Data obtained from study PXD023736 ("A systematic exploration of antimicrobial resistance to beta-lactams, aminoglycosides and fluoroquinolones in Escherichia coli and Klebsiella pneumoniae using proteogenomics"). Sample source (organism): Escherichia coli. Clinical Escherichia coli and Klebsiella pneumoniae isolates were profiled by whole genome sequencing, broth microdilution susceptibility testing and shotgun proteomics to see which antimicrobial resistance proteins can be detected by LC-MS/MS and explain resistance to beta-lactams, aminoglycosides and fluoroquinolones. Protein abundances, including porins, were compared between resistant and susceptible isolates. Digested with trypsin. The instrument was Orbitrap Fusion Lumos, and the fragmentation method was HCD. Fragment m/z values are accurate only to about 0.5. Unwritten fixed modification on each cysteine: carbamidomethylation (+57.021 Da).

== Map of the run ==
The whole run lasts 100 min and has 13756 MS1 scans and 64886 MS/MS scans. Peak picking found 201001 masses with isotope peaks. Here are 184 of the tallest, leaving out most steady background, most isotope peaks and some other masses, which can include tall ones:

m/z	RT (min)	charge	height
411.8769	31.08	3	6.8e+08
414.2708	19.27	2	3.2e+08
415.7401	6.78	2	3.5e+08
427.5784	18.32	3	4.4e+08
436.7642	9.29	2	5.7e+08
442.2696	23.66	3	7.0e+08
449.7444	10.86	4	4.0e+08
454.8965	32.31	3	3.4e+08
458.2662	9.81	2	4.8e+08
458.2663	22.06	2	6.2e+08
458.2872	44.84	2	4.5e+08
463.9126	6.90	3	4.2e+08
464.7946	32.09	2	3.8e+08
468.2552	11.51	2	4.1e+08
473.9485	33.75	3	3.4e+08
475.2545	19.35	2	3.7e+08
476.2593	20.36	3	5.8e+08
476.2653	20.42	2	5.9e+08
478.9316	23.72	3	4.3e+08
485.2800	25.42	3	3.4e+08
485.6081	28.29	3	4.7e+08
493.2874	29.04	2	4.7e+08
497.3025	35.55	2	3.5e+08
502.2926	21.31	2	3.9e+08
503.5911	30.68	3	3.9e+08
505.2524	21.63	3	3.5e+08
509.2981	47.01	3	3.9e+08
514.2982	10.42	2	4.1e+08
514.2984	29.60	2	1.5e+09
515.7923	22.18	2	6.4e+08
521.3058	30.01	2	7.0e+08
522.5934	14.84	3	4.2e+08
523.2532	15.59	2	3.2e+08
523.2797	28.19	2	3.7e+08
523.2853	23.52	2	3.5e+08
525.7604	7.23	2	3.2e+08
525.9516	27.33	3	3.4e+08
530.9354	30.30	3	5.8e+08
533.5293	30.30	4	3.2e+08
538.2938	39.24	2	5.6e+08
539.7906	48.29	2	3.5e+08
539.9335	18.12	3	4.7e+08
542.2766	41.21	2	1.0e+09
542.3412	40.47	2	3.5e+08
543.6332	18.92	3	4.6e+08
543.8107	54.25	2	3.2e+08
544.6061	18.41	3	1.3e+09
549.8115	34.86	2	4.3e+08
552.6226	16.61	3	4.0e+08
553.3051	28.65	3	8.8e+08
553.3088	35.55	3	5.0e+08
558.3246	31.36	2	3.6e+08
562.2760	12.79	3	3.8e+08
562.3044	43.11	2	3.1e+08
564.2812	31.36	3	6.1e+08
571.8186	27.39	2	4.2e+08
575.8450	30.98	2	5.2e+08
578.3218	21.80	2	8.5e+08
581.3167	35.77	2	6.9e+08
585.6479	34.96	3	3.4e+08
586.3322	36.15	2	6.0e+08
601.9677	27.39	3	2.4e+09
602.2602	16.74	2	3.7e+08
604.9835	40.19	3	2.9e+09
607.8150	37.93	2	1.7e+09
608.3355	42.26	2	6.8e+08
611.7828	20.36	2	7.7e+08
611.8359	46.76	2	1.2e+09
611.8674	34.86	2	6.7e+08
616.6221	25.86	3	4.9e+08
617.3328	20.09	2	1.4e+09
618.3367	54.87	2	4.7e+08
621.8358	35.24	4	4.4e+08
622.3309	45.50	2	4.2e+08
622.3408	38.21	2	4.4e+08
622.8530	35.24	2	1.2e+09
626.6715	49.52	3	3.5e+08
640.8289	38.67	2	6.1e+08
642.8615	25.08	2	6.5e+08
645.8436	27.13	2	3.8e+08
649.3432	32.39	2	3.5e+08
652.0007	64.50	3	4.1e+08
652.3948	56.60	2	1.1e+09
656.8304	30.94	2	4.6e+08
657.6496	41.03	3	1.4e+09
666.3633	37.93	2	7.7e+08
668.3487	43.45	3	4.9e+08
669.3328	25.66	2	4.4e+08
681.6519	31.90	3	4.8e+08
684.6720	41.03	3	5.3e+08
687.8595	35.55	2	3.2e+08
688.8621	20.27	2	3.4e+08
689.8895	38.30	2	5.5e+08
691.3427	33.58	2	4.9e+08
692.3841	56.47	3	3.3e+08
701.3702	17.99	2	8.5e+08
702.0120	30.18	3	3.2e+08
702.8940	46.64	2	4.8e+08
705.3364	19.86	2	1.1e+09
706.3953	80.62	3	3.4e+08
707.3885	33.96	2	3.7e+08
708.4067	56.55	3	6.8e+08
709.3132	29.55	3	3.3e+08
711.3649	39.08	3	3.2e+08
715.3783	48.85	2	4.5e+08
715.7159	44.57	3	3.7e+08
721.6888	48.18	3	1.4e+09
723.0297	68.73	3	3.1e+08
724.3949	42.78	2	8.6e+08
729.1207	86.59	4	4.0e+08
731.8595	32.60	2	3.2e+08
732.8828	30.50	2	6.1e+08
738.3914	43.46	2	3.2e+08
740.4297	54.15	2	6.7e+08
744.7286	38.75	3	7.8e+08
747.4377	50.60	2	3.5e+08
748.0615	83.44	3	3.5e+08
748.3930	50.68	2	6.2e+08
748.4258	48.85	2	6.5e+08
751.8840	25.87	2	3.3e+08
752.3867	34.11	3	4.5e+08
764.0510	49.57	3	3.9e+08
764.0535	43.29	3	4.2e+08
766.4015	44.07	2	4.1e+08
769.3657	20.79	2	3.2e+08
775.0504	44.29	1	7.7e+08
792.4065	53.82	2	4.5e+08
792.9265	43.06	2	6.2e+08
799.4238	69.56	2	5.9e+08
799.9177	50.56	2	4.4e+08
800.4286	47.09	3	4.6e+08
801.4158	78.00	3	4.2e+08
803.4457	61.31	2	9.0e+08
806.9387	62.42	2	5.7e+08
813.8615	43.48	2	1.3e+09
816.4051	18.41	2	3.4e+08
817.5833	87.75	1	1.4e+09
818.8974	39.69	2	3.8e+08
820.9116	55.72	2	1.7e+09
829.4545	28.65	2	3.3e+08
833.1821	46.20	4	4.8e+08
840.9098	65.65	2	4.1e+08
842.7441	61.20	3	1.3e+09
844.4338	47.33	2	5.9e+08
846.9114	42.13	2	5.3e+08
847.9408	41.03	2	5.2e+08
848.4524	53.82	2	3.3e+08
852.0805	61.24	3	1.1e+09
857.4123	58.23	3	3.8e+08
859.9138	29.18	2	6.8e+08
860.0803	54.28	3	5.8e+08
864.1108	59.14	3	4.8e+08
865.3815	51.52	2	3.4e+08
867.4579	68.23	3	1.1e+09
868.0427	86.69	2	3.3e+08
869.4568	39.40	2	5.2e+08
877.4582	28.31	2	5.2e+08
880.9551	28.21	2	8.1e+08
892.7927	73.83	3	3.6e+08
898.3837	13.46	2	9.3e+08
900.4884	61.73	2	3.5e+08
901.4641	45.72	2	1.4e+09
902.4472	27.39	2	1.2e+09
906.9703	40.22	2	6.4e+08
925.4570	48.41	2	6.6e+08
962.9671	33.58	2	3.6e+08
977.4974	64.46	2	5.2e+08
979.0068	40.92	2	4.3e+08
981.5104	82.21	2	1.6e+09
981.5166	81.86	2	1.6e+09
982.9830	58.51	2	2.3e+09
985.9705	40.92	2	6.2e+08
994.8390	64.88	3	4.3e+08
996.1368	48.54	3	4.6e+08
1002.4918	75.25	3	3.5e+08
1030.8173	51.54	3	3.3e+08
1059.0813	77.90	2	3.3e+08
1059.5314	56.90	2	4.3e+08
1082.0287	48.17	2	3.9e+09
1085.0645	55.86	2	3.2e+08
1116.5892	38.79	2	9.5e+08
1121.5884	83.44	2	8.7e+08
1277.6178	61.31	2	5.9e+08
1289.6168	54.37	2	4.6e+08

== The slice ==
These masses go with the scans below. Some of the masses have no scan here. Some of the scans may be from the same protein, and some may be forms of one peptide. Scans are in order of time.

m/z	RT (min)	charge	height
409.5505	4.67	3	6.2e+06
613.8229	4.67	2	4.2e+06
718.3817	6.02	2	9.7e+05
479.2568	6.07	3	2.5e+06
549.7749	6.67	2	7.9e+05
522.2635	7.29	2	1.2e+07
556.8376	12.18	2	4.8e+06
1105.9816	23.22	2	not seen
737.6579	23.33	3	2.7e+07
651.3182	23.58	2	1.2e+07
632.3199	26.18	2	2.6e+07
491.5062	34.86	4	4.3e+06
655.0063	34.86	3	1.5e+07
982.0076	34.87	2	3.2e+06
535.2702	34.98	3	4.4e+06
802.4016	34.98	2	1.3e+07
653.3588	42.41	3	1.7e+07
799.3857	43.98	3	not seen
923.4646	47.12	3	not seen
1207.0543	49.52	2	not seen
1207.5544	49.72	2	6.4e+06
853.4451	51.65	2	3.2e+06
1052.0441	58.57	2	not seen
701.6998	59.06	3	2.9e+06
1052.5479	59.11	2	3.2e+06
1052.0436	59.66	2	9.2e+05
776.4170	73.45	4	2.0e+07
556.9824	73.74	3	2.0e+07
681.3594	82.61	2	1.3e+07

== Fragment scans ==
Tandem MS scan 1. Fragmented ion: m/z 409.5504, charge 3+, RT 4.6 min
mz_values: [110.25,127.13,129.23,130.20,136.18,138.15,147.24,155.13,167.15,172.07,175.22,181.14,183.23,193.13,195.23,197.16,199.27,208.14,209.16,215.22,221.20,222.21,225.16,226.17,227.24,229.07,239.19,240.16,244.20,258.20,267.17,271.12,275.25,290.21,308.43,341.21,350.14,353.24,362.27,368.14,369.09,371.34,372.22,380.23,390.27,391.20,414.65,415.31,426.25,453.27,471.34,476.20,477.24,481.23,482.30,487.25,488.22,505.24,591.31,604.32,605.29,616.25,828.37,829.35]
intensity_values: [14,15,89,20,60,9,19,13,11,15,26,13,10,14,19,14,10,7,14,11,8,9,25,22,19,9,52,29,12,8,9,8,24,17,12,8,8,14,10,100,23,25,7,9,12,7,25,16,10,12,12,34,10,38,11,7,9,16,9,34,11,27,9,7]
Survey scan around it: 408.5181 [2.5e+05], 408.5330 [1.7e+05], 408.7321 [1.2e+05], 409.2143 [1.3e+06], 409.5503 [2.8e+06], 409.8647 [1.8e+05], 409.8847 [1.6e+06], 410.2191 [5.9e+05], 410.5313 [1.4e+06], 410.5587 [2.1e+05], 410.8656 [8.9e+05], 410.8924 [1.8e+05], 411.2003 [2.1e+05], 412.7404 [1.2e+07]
Ranking:
  THEILQDDKK (confidence 99%)
Interpreted peaks: 138.15 = y2²⁺ | 147.24 = y1 | 239.19 = b2 | 258.20 = y2-NH3 | 275.25 = y2 | 350.14 = b3-H2O | 368.14 = b3 | 369.09 = b3 13C | 390.27 = y3 | 453.27 = a4 | 481.23 = b4 | 482.30 = b4 13C | 487.25 = y4-H2O | 488.22 = y4-NH3 | 505.24 = y4

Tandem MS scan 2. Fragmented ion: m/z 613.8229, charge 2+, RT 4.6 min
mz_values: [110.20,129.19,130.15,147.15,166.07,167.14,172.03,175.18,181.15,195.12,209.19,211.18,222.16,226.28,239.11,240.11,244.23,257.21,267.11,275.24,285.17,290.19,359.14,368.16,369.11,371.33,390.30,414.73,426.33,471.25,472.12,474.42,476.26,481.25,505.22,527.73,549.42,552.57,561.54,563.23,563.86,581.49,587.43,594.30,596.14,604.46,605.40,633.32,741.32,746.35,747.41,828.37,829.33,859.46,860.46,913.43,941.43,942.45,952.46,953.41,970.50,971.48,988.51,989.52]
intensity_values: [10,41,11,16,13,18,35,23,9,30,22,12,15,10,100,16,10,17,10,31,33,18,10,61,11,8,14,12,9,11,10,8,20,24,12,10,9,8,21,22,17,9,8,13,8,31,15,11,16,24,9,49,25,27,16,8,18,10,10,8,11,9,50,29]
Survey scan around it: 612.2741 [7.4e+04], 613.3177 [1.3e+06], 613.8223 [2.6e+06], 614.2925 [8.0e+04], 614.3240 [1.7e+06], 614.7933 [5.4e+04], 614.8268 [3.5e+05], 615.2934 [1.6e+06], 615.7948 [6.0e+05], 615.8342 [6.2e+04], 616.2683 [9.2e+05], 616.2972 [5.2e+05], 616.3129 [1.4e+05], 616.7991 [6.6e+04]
The same neutral mass as scan 1, at another charge and at about the same time. Recurring here: scan 1's b2, b3, b4, y1, y2, y3 and y4.
Ranking:
  THEILQDDKK (confidence 99%)
Interpreted peaks: 110.20 = H immonium | 129.19 = y1-H2O | 147.15 = y1 | 211.18 = a2 | 239.11 = b2 | 257.21 = y2-H2O | 275.24 = y2 | 368.16 = b3 | 369.11 = b3 13C | 390.30 = y3 | 481.25 = b4 | 505.22 = y4 | 594.30 = b5 | 604.46 = prec-H2O²⁺ | 633.32 = y5 | 746.35 = y6 | 747.41 = y6 13C | 859.46 = y7 | 860.46 = y7 13C | 952.46 = b8 | 970.50 = y8-H2O | 988.51 = y8 | 989.52 = y8 13C

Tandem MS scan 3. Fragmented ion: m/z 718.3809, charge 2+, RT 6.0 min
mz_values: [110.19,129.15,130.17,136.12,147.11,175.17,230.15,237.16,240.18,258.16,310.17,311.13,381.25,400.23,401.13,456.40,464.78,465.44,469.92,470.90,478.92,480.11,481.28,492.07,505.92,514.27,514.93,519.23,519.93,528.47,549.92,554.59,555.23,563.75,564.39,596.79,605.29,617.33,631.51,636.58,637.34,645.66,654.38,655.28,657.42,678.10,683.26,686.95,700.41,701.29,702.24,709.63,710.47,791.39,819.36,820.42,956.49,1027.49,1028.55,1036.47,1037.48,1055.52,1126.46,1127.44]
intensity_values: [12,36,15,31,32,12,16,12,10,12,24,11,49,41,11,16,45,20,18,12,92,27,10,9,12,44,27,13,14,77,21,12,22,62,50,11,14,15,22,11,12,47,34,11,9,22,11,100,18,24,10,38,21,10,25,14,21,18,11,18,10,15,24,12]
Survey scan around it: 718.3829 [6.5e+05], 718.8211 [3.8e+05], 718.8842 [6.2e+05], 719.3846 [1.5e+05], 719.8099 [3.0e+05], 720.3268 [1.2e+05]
Ranking:
  KRDPQGHHVAYK (confidence 99%)
Interpreted peaks: 110.19 = H immonium | 129.15 = y1-H2O | 136.12 = Y immonium | 147.11 = y1 | 310.17 = y2 | 381.25 = y3 | 400.23 = b3 | 401.13 = b3 13C | 478.92 = b8²⁺ | 528.47 = b9²⁺ | 563.75 = b10²⁺ | 617.33 = y5 | 654.38 = y11²⁺ | 709.63 = prec-H2O²⁺ | 791.39 = a7 | 819.36 = b7 | 820.42 = b7 13C | 956.49 = b8 | 1036.47 = y9 | 1055.52 = b9 | 1126.46 = b10 | 1127.44 = b10 13C

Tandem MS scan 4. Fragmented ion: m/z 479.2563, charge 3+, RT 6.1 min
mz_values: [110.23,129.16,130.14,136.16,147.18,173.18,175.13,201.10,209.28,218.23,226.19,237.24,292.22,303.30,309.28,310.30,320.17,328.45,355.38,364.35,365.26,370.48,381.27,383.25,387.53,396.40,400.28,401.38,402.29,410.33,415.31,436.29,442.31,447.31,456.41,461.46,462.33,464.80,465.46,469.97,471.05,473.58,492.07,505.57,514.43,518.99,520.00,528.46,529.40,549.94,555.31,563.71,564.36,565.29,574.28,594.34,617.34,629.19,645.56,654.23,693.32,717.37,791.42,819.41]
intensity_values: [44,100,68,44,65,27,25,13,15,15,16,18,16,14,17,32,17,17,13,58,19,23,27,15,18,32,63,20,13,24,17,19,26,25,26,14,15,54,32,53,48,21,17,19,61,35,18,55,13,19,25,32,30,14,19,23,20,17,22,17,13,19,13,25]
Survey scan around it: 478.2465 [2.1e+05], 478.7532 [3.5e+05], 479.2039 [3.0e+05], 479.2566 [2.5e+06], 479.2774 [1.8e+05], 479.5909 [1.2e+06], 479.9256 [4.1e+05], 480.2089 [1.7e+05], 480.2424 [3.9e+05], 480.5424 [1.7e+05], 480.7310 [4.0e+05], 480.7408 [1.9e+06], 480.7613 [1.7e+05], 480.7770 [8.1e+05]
Same neutral mass as scan 3, in a different charge state and at about the same time. Recurring here: that scan's b3, b7, b9²⁺, b10²⁺, y1, y2, y3 and y5.
Ranking:
  KRDPQGHHVAYK (confidence 99%)
Interpreted peaks: 110.23 = H immonium | 129.16 = y1-H2O | 136.16 = Y immonium | 147.18 = y1 | 292.22 = y2-H2O | 310.30 = y2 | 381.27 = y3 | 383.25 = b3-NH3 | 400.28 = b3 | 401.38 = b3 13C | 410.33 = b7²⁺ | 462.33 = y4-H2O | 469.97 = b8-H2O²⁺ or y8²⁺ | 473.58 = prec-H2O³⁺ | 518.99 = y9²⁺ | 528.46 = b9²⁺ | 563.71 = b10²⁺ | 617.34 = y5 | 645.56 = b11²⁺ or y11-H2O²⁺ | 819.41 = b7

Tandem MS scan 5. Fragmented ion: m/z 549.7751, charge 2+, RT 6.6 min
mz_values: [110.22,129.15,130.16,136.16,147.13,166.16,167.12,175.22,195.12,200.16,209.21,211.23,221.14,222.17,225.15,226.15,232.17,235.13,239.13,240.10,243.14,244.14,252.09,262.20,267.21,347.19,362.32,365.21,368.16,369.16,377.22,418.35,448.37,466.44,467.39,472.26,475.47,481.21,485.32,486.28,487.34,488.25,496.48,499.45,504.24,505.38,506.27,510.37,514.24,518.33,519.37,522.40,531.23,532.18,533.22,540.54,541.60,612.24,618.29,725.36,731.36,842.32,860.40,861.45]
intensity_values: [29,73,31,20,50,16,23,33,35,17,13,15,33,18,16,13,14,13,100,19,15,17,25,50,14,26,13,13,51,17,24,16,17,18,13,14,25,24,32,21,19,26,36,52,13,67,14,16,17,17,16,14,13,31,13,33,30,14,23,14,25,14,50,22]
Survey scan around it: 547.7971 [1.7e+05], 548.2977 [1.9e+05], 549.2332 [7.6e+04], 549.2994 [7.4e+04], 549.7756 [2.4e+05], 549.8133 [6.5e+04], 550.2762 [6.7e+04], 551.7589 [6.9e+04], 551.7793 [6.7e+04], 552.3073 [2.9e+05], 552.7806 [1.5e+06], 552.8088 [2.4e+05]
Compared with scan 1, the neutral mass is about 128.09 Da lighter. Shared peaks include that scan's b2, b3, b4 and y1. Moved by the same mass: that scan's y3 to 262.20 (y2 here), y4 to 377.22 (y3 here).
Ranking:
  THEILQDDK (confidence 99%)
Interpreted peaks: 110.22 = H immonium | 129.15 = y1-H2O | 147.13 = y1 | 211.23 = a2 | 221.14 = b2-H2O | 239.13 = b2 | 244.14 = y2-H2O or y4-H2O²⁺ | 262.20 = y2 | 368.16 = b3 | 369.16 = b3 13C | 377.22 = y3 | 481.21 = b4 | 488.25 = y4-NH3 | 499.45 = y8²⁺ | 505.38 = y4 | 506.27 = y4 13C | 540.54 = prec-H2O²⁺ | 618.29 = y5 | 731.36 = y6 | 860.40 = y7 | 861.45 = y7 13C

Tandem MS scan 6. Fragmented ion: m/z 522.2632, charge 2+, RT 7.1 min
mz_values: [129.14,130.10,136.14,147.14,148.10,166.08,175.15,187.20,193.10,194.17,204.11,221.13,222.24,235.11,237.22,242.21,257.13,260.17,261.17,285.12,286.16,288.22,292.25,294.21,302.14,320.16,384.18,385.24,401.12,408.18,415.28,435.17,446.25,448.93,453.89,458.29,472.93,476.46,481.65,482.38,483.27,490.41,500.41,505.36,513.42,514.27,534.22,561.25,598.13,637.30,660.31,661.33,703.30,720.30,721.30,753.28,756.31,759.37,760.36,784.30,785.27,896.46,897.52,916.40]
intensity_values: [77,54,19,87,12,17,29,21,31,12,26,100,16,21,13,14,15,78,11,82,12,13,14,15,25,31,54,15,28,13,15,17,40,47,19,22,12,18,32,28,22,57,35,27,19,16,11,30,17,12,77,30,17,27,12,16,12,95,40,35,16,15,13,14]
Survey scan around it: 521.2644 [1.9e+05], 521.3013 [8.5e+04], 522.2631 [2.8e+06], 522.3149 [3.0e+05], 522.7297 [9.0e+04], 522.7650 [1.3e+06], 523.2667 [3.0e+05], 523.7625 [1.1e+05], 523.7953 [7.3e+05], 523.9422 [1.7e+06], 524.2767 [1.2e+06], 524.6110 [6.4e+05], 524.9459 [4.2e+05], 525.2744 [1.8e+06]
Ranking:
  M[Oxidation]HVVDGEIK (confidence 99%)
Interpreted peaks: 129.14 = y1-H2O | 147.14 = y1 | 242.21 = y2-H2O or b4²⁺ | 257.13 = a2 | 260.17 = y2 | 285.12 = b2 | 384.18 = b3 | 385.24 = b3 13C | 446.25 = y4 | 448.93 = y8²⁺ | 513.42 = prec-H2O²⁺ | 561.25 = y5 | 637.30 = b6-H2O | 660.31 = y6 | 661.33 = y6 13C | 756.31 = a7 | 759.37 = y7 | 760.36 = y7 13C | 784.30 = b7 | 785.27 = b7 13C | 896.46 = y8

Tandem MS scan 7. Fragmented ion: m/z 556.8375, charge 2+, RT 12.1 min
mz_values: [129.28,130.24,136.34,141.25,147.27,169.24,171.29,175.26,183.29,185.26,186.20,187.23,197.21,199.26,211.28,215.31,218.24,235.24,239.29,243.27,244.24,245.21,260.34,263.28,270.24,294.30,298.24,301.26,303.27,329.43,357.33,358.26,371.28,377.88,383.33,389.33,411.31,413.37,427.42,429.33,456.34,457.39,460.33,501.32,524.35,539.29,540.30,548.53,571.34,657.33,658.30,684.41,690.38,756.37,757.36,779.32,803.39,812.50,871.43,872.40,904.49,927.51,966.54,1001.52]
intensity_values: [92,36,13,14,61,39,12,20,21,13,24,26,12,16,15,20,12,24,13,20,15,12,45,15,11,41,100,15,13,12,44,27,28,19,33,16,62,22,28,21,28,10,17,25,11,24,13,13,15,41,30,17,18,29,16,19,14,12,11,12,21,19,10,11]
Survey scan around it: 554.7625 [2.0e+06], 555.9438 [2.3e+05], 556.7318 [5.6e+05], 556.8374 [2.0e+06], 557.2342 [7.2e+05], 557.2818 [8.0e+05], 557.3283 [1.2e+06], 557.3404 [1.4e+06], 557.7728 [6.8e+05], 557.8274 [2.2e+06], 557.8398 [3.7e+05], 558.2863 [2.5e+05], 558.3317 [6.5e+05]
Ranking:
  GKDKLDVPIK (confidence 99%)
Interpreted peaks: 129.28 = y1-H2O | 147.27 = y1 | 169.24 = b2-NH3 | 186.20 = b2 | 243.27 = y2-NH3 | 260.34 = y2 | 301.26 = b3 | 357.33 = y3 | 411.31 = b4-H2O | 429.33 = b4 | 456.34 = y4 | 457.39 = y4 13C | 524.35 = b5-H2O | 571.34 = y5 | 657.33 = b6 | 684.41 = y6 | 756.37 = b7 | 757.36 = b7 13C | 812.50 = y7 | 927.51 = y8 | 966.54 = b9

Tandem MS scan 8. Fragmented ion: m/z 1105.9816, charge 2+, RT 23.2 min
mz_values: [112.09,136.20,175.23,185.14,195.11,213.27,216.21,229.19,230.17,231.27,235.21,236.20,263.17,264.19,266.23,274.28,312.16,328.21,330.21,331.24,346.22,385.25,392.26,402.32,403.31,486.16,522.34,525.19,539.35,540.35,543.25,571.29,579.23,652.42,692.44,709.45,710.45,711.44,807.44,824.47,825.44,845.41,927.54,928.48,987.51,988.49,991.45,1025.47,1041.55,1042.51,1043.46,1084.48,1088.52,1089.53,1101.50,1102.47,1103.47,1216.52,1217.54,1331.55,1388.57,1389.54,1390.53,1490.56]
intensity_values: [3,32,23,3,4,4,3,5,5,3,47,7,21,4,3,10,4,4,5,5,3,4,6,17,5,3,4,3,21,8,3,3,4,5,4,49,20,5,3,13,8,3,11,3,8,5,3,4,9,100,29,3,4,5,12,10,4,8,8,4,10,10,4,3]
Ranking:
  YVETDNTGDDNYDGLHQVR (confidence 99%)
Interpreted peaks: 175.23 = y1 | 235.21 = a2 | 263.17 = b2 | 274.28 = y2 | 385.25 = y3-NH3 | 392.26 = b3 | 402.32 = y3 | 403.31 = y3 13C | 522.34 = y4-NH3 | 539.35 = y4 | 540.35 = y4 13C | 652.42 = y5 | 692.44 = y6-NH3 | 709.45 = y6 | 710.45 = y6 13C | 807.44 = y7-NH3 | 824.47 = y7 | 825.44 = y7 13C | 987.51 = y8 | 988.49 = y8 13C | 1084.48 = y9-NH3 | 1101.50 = y9 | 1102.47 = y9 13C | 1216.52 = y10 | 1331.55 = y11 | 1388.57 = y12 | 1389.54 = y12 13C

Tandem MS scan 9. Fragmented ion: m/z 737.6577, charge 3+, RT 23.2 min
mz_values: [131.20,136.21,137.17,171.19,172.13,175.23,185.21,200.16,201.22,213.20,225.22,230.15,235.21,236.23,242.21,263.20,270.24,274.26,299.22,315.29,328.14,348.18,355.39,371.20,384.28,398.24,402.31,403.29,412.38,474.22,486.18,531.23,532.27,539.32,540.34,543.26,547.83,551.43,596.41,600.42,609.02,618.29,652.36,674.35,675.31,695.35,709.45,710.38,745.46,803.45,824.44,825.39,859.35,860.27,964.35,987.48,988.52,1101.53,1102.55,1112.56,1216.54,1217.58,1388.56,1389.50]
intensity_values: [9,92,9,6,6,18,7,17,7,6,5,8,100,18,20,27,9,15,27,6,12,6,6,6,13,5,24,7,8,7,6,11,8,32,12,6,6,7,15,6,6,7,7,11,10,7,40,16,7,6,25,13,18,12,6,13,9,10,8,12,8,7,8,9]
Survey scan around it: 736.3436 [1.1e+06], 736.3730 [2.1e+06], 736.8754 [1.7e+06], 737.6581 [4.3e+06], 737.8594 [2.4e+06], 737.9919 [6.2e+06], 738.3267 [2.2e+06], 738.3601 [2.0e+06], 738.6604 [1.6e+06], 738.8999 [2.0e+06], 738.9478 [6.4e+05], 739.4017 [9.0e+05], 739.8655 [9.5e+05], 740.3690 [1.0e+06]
The same neutral mass as scan 8, in a different charge state and at about the same time. Recurring here: that scan's y4, y5, y6, y7, y8, y9, y10 and y12.
Ranking:
  YVETDNTGDDNYDGLHQVR (confidence 99%)
Interpreted peaks: 136.21 = Y immonium | 175.23 = y1 | 235.21 = a2 | 263.20 = b2 | 270.24 = y4²⁺ | 274.26 = y2 | 355.39 = y6²⁺ | 384.28 = y3-H2O | 402.31 = y3 | 403.29 = y3 13C | 539.32 = y4 | 540.34 = y4 13C | 551.43 = y9²⁺ | 609.02 = y10²⁺ | 652.36 = y5 | 709.45 = y6 | 710.38 = y6 13C | 745.46 = y13²⁺ | 824.44 = y7 | 825.39 = y7 13C | 987.48 = y8 | 988.52 = y8 13C | 1101.53 = y9 | 1102.55 = y9 13C | 1216.54 = y10 | 1217.58 = y10 13C | 1388.56 = y12

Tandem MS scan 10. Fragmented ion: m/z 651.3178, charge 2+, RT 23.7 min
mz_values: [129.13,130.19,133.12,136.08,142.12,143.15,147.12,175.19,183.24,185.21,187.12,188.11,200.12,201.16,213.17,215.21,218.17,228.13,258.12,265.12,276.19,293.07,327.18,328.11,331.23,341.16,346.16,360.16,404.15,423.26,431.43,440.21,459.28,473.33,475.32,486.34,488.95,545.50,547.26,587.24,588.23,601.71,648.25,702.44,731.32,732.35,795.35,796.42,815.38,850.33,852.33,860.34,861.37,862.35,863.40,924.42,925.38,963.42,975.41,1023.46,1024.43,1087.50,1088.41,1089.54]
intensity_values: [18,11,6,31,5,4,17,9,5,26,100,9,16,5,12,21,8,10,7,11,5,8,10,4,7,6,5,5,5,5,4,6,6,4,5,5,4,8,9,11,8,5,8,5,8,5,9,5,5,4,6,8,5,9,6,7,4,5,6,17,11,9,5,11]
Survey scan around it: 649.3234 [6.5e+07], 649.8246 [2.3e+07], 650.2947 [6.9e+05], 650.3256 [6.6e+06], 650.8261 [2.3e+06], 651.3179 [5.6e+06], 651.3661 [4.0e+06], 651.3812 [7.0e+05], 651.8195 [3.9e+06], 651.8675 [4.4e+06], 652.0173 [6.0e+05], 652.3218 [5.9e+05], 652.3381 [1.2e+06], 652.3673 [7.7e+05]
Ranking:
  TIYEM[Oxidation]TSELAK (confidence 99%)
Interpreted peaks: 129.13 = y1-H2O | 136.08 = Y immonium | 147.12 = y1 | 187.12 = a2 | 200.12 = y2-H2O | 215.21 = b2 | 218.17 = y2 | 265.12 = y5-H2O²⁺ | 331.23 = y3 | 360.16 = b3-H2O | 547.26 = y5 | 648.25 = y6 | 795.35 = y7 | 796.42 = y7 13C | 924.42 = y8 | 925.38 = y8 13C | 1087.50 = y9 | 1088.41 = y9 13C

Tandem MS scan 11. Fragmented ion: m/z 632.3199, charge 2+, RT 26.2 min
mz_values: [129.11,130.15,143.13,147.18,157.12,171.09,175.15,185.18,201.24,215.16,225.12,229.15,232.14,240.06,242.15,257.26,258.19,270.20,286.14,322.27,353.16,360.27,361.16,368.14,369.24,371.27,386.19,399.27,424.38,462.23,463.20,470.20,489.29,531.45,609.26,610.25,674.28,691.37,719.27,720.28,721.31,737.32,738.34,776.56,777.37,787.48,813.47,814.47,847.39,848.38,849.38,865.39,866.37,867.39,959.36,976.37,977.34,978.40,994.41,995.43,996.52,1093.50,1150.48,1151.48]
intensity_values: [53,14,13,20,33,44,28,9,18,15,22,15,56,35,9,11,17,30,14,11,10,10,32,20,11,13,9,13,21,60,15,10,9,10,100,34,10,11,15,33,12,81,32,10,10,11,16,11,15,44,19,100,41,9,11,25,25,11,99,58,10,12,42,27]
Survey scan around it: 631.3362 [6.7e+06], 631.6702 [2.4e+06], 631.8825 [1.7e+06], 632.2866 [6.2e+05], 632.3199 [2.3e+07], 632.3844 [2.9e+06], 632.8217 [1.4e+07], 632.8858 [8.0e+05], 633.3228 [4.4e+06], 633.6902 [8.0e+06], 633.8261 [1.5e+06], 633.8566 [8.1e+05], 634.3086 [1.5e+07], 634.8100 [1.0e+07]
Ranking:
  LGVEQQFTEGR (confidence 99%)
Interpreted peaks: 143.13 = a2 | 157.12 = y1-H2O | 171.09 = b2 | 175.15 = y1 | 232.14 = y2 | 242.15 = a3 | 270.20 = b3 | 361.16 = y3 | 371.27 = a4 | 399.27 = b4 | 462.23 = y4 | 463.20 = y4 13C | 609.26 = y5 | 610.25 = y5 13C | 737.32 = y6 | 738.34 = y6 13C | 847.39 = y7-H2O | 848.38 = y7-NH3 | 849.38 = y7-NH3 13C | 865.39 = y7 | 866.37 = y7 13C | 994.41 = y8 | 995.43 = y8 13C | 1093.50 = y9 | 1150.48 = y10 | 1151.48 = y10 13C

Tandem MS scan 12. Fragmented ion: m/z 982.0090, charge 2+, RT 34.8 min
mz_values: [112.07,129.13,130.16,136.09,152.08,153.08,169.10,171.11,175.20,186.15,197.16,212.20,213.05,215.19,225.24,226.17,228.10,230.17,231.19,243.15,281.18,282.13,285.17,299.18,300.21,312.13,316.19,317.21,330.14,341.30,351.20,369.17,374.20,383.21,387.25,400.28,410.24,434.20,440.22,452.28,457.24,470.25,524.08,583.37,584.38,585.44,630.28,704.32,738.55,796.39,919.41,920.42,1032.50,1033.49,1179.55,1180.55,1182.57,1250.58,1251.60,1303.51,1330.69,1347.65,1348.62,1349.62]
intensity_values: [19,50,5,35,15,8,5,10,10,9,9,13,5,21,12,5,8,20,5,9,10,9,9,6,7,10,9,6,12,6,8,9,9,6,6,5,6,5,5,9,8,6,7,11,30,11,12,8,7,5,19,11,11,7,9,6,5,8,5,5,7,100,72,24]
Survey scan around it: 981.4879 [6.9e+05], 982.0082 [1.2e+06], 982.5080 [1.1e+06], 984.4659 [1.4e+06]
Ranking:
  EIGSTKPAFISQGW[Trp->Kynurenin]GPQR (confidence 85%)
Interpreted peaks: 175.20 = y1 | 215.19 = a2 | 225.24 = b2-H2O | 243.15 = b2 | 285.17 = y2-H2O | 300.21 = b3 | 369.17 = b4-H2O | 383.21 = y3-NH3 | 387.25 = b4 | 400.28 = y3 | 440.22 = y4-NH3 | 457.24 = y4 | 470.25 = b5-H2O | 630.28 = y5-NH3 or b12²⁺ | 704.32 = y6 | 738.55 = y13²⁺ | 919.41 = y8 | 920.42 = y8 13C | 1032.50 = y9 | 1033.49 = y9 13C | 1179.55 = y10 | 1180.55 = y10 13C | 1250.58 = y11 | 1251.60 = y11 13C | 1330.69 = y12-NH3 | 1347.65 = y12 | 1348.62 = y12 13C

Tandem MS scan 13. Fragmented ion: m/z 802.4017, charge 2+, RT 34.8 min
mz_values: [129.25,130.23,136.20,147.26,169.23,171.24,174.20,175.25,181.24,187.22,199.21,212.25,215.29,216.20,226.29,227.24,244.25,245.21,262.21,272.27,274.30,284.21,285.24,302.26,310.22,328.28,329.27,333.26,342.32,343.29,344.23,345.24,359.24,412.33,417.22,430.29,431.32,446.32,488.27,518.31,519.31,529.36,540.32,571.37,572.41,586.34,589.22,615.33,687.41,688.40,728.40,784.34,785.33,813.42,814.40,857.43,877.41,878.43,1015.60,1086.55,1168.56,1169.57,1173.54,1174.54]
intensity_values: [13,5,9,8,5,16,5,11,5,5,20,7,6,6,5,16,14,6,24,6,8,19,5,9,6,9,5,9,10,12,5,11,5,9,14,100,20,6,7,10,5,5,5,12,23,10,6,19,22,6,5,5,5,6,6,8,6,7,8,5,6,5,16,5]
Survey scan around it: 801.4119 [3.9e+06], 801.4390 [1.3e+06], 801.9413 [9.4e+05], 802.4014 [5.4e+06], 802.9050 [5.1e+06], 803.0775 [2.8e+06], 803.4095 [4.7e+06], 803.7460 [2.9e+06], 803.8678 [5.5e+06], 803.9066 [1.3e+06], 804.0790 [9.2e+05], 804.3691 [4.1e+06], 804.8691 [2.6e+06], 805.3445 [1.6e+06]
Ranking:
  TPEW[Trp->Kynurenin]ASQITGVPADK (confidence 90%)
Interpreted peaks: 129.25 = y1-H2O | 147.26 = y1 | 171.24 = a2 | 181.24 = b2-H2O | 199.21 = b2 | 244.25 = y2-H2O | 262.21 = y2 | 310.22 = b3-H2O | 328.28 = b3 | 333.26 = y3 | 412.33 = y4-H2O | 430.29 = y4 | 431.32 = y4 13C | 518.31 = b4 | 529.36 = y5 | 571.37 = b5-H2O | 586.34 = y6 | 589.22 = b5 | 687.41 = y7 | 688.40 = y7 13C | 1015.60 = y10 | 1086.55 = y11

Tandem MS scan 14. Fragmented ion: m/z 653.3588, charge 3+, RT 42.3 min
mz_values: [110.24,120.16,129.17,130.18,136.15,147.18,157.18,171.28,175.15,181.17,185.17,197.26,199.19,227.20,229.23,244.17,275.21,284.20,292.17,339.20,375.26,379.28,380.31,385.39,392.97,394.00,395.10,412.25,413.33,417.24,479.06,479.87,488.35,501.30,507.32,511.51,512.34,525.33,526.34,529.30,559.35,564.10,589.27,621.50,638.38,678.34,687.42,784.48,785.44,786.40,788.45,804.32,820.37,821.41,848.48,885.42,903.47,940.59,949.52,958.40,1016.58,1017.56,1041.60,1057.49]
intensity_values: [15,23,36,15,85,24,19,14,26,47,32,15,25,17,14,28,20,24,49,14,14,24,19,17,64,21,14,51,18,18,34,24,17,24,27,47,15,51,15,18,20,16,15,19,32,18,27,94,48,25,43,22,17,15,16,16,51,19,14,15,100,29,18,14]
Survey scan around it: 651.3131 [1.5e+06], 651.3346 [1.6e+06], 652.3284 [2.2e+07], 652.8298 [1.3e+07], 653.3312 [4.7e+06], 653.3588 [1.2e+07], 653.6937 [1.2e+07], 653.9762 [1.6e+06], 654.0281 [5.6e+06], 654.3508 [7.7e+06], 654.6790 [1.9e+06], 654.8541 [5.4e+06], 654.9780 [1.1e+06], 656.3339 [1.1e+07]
Against scan 13, the neutral mass is about 354.27 Da heavier. Shared peaks include scan 13's b2, b5 and y1. Shifted by that mass: that scan's y3 to 687.42 (y6 here), y4 to 784.48 (y7 here), y6 to 940.59 (y9 here), y7 to 1041.60 (y10 here).
Ranking:
  TPEW[Trp->Kynurenin]ASQITGVPADKIIK (confidence 85%)
Interpreted peaks: 129.17 = y1-H2O | 147.18 = y1 | 181.17 = b2-H2O | 199.19 = b2 | 392.97 = y7²⁺ | 501.30 = y4 | 589.27 = b5 | 687.42 = y6 | 784.48 = y7 | 785.44 = y7 13C | 804.32 = b7 | 940.59 = y9 | 1041.60 = y10 | 1057.49 = b10-H2O

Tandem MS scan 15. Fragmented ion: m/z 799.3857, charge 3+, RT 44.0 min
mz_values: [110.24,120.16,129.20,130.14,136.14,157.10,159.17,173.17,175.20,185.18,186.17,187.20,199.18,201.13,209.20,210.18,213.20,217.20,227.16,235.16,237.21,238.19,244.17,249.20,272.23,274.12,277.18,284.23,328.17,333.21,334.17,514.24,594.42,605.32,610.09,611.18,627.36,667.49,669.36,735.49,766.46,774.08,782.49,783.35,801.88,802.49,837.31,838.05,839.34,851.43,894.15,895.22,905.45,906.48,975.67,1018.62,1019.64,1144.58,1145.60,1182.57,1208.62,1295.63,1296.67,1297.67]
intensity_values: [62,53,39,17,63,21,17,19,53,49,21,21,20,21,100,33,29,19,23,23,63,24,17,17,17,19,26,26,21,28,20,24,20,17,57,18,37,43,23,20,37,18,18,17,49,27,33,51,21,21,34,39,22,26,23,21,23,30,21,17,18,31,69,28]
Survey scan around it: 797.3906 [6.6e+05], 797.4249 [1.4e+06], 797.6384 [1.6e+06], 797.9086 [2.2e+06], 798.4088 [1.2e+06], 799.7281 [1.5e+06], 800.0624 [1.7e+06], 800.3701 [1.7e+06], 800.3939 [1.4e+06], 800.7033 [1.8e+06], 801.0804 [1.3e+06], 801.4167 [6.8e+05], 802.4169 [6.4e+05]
Ranking:
  RLGVEQQFTEGRTQEEWM[Oxidation]R (confidence 35%)
Interpreted peaks: 120.16 = F immonium | 129.20 = a1 | 157.10 = y1-H2O | 159.17 = W immonium | 175.20 = y1 | 669.36 = y10²⁺ | 766.46 = y5 | 894.15 = y6 | 1208.62 = y9

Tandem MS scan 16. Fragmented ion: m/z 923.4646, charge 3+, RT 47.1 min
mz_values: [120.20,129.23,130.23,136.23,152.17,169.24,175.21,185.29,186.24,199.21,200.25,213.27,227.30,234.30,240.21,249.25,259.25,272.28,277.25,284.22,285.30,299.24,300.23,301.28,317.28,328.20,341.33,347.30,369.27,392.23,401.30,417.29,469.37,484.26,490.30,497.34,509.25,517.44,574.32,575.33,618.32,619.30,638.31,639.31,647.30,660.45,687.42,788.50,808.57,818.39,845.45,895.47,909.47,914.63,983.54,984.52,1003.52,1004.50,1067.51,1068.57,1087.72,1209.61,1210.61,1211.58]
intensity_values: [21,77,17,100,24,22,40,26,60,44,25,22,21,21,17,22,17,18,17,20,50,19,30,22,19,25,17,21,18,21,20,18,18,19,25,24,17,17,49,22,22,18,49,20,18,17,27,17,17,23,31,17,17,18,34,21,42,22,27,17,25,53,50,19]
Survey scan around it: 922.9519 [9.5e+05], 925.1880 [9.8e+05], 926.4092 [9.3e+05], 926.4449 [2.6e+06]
Ranking:
  LIKEYGNESIYLNYGTGTLGGTM[Oxidation]TR selected as M+1 (confidence 80%)
Interpreted peaks: 136.23 = Y immonium | 175.21 = y1 | 199.21 = a2 | 227.30 = b2 | 484.26 = b4 | 574.32 = b10²⁺ | 638.31 = y6 | 639.31 = y6 13C | 647.30 = b5 | 687.42 = b6-NH3 | 818.39 = b7 | 909.47 = y9 | 1067.51 = y11 | 1068.57 = y11 13C

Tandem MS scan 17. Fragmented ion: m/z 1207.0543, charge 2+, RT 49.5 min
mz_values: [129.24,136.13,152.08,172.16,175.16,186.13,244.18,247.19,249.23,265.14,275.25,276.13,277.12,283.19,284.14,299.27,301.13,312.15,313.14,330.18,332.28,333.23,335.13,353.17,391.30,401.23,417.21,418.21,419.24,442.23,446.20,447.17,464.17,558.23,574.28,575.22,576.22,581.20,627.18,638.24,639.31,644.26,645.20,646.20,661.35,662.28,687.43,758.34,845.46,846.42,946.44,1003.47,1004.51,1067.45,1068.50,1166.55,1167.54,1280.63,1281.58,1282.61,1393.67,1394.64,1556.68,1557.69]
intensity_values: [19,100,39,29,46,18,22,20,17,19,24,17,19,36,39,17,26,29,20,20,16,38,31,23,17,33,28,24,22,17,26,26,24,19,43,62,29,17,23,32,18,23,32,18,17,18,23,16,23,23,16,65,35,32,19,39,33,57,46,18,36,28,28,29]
Ranking:
  EYGNESIYLNYGTGTLGGTM[Oxidation]TR (confidence 90%)
Interpreted peaks: 136.13 = Y immonium | 175.16 = y1 | 265.14 = a2 | 275.25 = b2-H2O | 332.28 = b3-H2O | 446.20 = b4-H2O | 447.17 = b4-NH3 | 464.17 = b4 | 575.22 = b5-H2O | 581.20 = y5 | 638.24 = y6 | 662.28 = b6-H2O | 1067.45 = y11 | 1068.50 = y11 13C | 1166.55 = b10-NH3 | 1167.54 = b10-NH3 13C

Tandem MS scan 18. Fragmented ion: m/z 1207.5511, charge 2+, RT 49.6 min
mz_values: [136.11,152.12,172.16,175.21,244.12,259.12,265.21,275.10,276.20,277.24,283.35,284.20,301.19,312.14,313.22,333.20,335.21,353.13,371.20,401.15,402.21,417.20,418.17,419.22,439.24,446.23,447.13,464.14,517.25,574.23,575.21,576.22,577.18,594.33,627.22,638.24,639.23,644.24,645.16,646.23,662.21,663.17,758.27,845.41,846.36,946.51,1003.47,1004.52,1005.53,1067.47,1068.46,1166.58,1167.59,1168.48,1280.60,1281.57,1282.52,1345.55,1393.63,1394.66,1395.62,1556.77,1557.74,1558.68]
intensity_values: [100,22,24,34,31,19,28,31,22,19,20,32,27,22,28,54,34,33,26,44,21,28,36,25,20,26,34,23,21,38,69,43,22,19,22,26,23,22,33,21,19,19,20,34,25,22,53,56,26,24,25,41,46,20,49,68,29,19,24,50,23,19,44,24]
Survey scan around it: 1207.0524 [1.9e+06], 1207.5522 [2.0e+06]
Relative to scan 17, the neutral mass is about 0.99 Da heavier. Shared peaks include that scan's b4, y1, y6 and y11.
Ranking:
  EYGNESIYLN[Deamidated]YGTGTLGGTM[Oxidation]TR (confidence 55%)
  EYGNESIYLNYGTGTLGGTM[Oxidation]TR selected as M+1 (confidence 35%)
A deamidated peptide is hard to tell from a heavier isotope of the unmodified one.
Interpreted peaks for the first candidate: 136.11 = Y immonium | 175.21 = y1 | 259.12 = y2-NH3 | 265.21 = a2 | 275.10 = b2-H2O | 446.23 = b4-H2O | 447.13 = b4-NH3 | 464.14 = b4 | 575.21 = b5-H2O | 638.24 = y6 | 662.21 = b6-H2O | 663.17 = b6-NH3 | 1067.47 = y11 | 1166.58 = b10-H2O | 1167.59 = b10-NH3 | 1168.48 = b10-NH3 13C | 1345.55 = y13

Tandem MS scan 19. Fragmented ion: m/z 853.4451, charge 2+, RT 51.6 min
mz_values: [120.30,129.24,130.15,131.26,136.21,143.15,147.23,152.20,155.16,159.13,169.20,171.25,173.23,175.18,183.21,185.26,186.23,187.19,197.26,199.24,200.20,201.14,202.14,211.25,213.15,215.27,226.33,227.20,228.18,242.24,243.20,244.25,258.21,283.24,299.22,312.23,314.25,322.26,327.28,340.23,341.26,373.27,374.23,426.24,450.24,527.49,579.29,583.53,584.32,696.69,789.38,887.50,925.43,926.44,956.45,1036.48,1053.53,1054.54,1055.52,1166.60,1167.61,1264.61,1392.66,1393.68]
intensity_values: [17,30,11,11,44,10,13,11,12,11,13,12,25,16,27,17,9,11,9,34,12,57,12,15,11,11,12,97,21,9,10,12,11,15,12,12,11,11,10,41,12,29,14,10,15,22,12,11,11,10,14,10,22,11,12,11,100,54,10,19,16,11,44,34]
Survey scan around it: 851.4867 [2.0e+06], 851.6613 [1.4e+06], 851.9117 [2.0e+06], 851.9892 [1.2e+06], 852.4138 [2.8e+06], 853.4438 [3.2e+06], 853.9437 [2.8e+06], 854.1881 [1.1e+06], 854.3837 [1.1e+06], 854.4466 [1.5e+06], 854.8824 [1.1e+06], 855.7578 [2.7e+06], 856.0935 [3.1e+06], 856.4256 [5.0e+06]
Ranking:
  EAIPELPTFEEFRK (confidence 99%)
Interpreted peaks: 147.23 = y1 | 201.14 = b2 | 314.25 = b3 | 450.24 = y3 | 527.49 = y8²⁺ | 579.29 = y4 | 956.45 = y7 | 1036.48 = y8-NH3 | 1053.53 = y8 | 1054.54 = y8 13C | 1166.60 = y9 | 1167.61 = y9 13C | 1392.66 = y11 | 1393.68 = y11 13C

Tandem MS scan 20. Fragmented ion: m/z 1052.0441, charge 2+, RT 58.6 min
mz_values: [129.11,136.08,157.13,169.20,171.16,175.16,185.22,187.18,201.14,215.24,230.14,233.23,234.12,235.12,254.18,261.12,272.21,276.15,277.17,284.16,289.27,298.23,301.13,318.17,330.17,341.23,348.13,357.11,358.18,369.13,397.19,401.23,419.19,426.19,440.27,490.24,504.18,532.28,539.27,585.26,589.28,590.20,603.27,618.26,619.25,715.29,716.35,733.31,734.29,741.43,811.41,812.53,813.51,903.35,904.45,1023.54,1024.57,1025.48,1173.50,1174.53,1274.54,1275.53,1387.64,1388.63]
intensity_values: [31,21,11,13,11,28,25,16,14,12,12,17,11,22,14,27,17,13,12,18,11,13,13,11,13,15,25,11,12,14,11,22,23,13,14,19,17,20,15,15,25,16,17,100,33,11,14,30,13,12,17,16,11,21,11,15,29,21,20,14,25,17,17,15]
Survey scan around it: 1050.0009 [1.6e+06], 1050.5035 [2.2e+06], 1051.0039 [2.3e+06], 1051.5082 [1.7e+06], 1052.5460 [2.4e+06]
Ranking:
  AISM[Oxidation]LAILTGNVGIN[Deamidated]GGNSGAR (confidence 95%)
Interpreted peaks: 157.13 = a2 or y1-H2O | 175.16 = y1 | 185.22 = b2 | 254.18 = b3-H2O | 272.21 = b3 | 401.23 = b4-H2O | 419.19 = b4 | 504.18 = y5 | 532.28 = b5 | 585.26 = b6-H2O | 603.27 = b6 | 618.26 = y7 | 619.25 = y7 13C | 715.29 = y8-H2O | 716.35 = b7 | 733.31 = y8 | 734.29 = y8 13C | 811.41 = b8-H2O | 903.35 = y10 | 904.45 = y10 13C | 1173.50 = y13 | 1174.53 = y13 13C | 1274.54 = y14 | 1275.53 = y14 13C | 1387.64 = y15 | 1388.63 = y15 13C

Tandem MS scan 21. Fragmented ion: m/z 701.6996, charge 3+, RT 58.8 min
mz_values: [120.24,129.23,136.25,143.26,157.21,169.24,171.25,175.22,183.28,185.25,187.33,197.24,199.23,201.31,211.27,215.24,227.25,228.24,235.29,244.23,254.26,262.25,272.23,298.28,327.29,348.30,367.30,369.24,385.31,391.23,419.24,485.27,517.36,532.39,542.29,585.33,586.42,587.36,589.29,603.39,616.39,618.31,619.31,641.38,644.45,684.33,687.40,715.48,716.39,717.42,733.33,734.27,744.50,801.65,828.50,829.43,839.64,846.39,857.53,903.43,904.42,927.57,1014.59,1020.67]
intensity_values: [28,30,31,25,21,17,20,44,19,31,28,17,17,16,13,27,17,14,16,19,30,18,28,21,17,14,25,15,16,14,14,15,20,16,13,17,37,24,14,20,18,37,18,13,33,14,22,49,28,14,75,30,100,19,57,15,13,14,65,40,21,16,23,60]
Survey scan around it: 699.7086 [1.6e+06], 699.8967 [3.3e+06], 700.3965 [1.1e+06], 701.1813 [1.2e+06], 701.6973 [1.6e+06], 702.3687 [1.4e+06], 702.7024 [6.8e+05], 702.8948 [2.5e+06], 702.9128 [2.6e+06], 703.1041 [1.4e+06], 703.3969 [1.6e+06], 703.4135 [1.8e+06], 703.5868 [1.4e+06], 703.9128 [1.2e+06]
The same neutral mass as scan 20, in a different charge state and at about the same time. The peaks in common include that scan's b3, b4, b5, b6, y1, y7, y8 and y10.
Ranking:
  AISM[Oxidation]LAILTGNVGIN[Deamidated]GGNSGAR (confidence 90%)
Interpreted peaks: 157.21 = a2 or y1-H2O | 175.22 = y1 | 185.25 = b2 | 272.23 = b3 | 367.30 = y8²⁺ | 391.23 = a4 | 419.24 = b4 | 532.39 = b5 | 542.29 = b11-H2O²⁺ | 585.33 = b6-H2O | 603.39 = b6 | 618.31 = y7 | 619.31 = y7 13C | 733.33 = y8 | 734.27 = y8 13C | 846.39 = y9 | 857.53 = b18²⁺ | 903.43 = y10 | 904.42 = y10 13C

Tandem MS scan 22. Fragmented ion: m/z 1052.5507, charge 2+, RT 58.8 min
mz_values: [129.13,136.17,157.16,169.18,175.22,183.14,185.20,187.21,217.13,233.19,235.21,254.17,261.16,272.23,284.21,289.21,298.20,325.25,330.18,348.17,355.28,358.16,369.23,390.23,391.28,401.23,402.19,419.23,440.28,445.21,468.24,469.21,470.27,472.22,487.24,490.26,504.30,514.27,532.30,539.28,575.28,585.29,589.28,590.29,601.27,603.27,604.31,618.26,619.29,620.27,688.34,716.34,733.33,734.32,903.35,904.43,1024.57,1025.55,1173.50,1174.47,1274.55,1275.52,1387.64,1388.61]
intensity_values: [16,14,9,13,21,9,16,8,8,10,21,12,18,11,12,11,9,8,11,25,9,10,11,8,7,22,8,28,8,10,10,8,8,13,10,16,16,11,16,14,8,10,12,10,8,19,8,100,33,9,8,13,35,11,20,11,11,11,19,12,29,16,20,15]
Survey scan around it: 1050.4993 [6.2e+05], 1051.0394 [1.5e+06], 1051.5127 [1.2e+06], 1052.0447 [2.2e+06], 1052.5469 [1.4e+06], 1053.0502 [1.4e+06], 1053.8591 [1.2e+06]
Ranking:
  AISM[Oxidation]LAILTGNVGIN[Deamidated]GGNSGAR selected as M+1 (confidence 90%)
Interpreted peaks: 157.16 = a2 or y1-H2O | 175.22 = y1 | 185.20 = b2 | 254.17 = b3-H2O | 272.23 = b3 | 390.23 = y4 | 401.23 = b4-H2O | 402.19 = b4-H2O 13C | 419.23 = b4 | 487.24 = y5-NH3 | 504.30 = y5 or a5 | 514.27 = b5-H2O | 532.30 = b5 | 575.28 = a6 | 585.29 = b6-H2O | 601.27 = y7-NH3 | 603.27 = b6 | 604.31 = b6 13C | 618.26 = y7 | 619.29 = y7 13C | 688.34 = a7 | 716.34 = b7 | 733.33 = y8 | 734.32 = y8 13C | 903.35 = y10 | 904.43 = y10 13C | 1173.50 = y13 | 1174.47 = y13 13C | 1274.55 = y14 | 1275.52 = y14 13C | 1387.64 = y15 | 1388.61 = y15 13C

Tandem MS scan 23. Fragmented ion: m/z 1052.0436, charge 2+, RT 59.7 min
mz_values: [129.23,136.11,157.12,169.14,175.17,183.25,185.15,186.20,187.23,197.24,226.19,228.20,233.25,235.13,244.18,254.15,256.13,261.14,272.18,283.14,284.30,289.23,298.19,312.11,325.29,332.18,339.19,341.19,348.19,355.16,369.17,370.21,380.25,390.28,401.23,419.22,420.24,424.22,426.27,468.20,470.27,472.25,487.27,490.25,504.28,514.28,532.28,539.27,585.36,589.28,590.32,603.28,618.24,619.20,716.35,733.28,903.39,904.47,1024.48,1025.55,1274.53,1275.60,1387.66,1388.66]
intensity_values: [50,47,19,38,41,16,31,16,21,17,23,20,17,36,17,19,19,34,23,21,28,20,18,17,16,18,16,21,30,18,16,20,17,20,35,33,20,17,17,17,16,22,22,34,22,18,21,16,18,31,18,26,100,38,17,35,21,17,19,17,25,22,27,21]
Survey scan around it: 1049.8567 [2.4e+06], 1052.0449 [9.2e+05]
The same precursor as scan 20. Shared peaks include that scan's b7, y1, y5, y7, y8, y10, y14 and y15.
Ranking:
  AISM[Oxidation]LAILTGNVGIN[Deamidated]GGNSGAR (confidence 95%)
Interpreted peaks: 157.12 = a2 or y1-H2O | 175.17 = y1 | 185.15 = b2 | 228.20 = y2-H2O | 244.18 = a3 | 254.15 = b3-H2O | 272.18 = b3 | 390.28 = y4 | 401.23 = b4-H2O | 419.22 = b4 | 487.27 = y5-NH3 | 504.28 = y5 | 514.28 = b5-H2O | 532.28 = b5 | 585.36 = b6-H2O | 603.28 = b6 | 618.24 = y7 | 619.20 = y7 13C | 716.35 = b7 | 733.28 = y8 | 903.39 = y10 | 1274.53 = y14 | 1275.60 = y14 13C | 1387.66 = y15 | 1388.66 = y15 13C

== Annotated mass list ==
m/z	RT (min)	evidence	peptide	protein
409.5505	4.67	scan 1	THEILQDDKK	dmsA
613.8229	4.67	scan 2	THEILQDDKK	dmsA
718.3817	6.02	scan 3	KRDPQGHHVAYK	dmsA
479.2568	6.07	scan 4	KRDPQGHHVAYK	dmsA
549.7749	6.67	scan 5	THEILQDDK	dmsA
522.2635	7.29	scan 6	M[Oxidation]HVVDGEIK	dmsA
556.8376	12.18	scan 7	GKDKLDVPIK	dmsA (or a close relative)
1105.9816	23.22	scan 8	YVETDNTGDDNYDGLHQVR	dmsA
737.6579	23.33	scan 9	YVETDNTGDDNYDGLHQVR	dmsA
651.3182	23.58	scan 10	TIYEM[Oxidation]TSELAK	dmsA
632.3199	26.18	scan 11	LGVEQQFTEGR	dmsA
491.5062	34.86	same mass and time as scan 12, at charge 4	EIGSTKPAFISQGW[Trp->Kynurenin]GPQR	dmsA
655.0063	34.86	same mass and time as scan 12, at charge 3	EIGSTKPAFISQGW[Trp->Kynurenin]GPQR	dmsA
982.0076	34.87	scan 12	EIGSTKPAFISQGW[Trp->Kynurenin]GPQR	dmsA
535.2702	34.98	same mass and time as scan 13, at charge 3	TPEW[Trp->Kynurenin]ASQITGVPADK	dmsA
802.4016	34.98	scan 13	TPEW[Trp->Kynurenin]ASQITGVPADK	dmsA
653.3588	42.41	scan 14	TPEW[Trp->Kynurenin]ASQITGVPADKIIK	dmsA
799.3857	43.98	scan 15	RLGVEQQFTEGRTQEEWM[Oxidation]R (only a guess)	dmsA, if the peptide is right
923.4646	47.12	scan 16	LIKEYGNESIYLNYGTGTLGGTM[Oxidation]TR selected as M+1 (uncertain)	dmsA, if the peptide is right
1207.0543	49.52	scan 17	EYGNESIYLNYGTGTLGGTM[Oxidation]TR	dmsA
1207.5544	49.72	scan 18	EYGNESIYLN[Deamidated]YGTGTLGGTM[Oxidation]TR (uncertain)	dmsA
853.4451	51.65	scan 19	EAIPELPTFEEFRK	dmsA
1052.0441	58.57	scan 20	AISM[Oxidation]LAILTGNVGIN[Deamidated]GGNSGAR	dmsA
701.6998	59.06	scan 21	AISM[Oxidation]LAILTGNVGIN[Deamidated]GGNSGAR	dmsA
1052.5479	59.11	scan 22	AISM[Oxidation]LAILTGNVGIN[Deamidated]GGNSGAR selected as M+1	dmsA
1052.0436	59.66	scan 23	AISM[Oxidation]LAILTGNVGIN[Deamidated]GGNSGAR	dmsA
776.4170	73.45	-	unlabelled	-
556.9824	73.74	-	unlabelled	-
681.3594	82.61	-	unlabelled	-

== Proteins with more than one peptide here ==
- Scans 1, 2, 3, 4, 5, 6, 7, 8, 9, 10, 11, 12, 13, 14, 17, 18, 19, 20, 21, 22 and 23: 14 peptides of Dimethyl sulfoxide reductase DmsA (dmsA, P18775). These scans cover residues 75-102, 157-178, 352-369, 373-390, 400-421, 467-476, 496-505, 565-575, 577-587, 602-615 and 621-632 of its 814 residues. 1 of the peptides could also come from a close relative. Scans 15 and 16 may belong here too.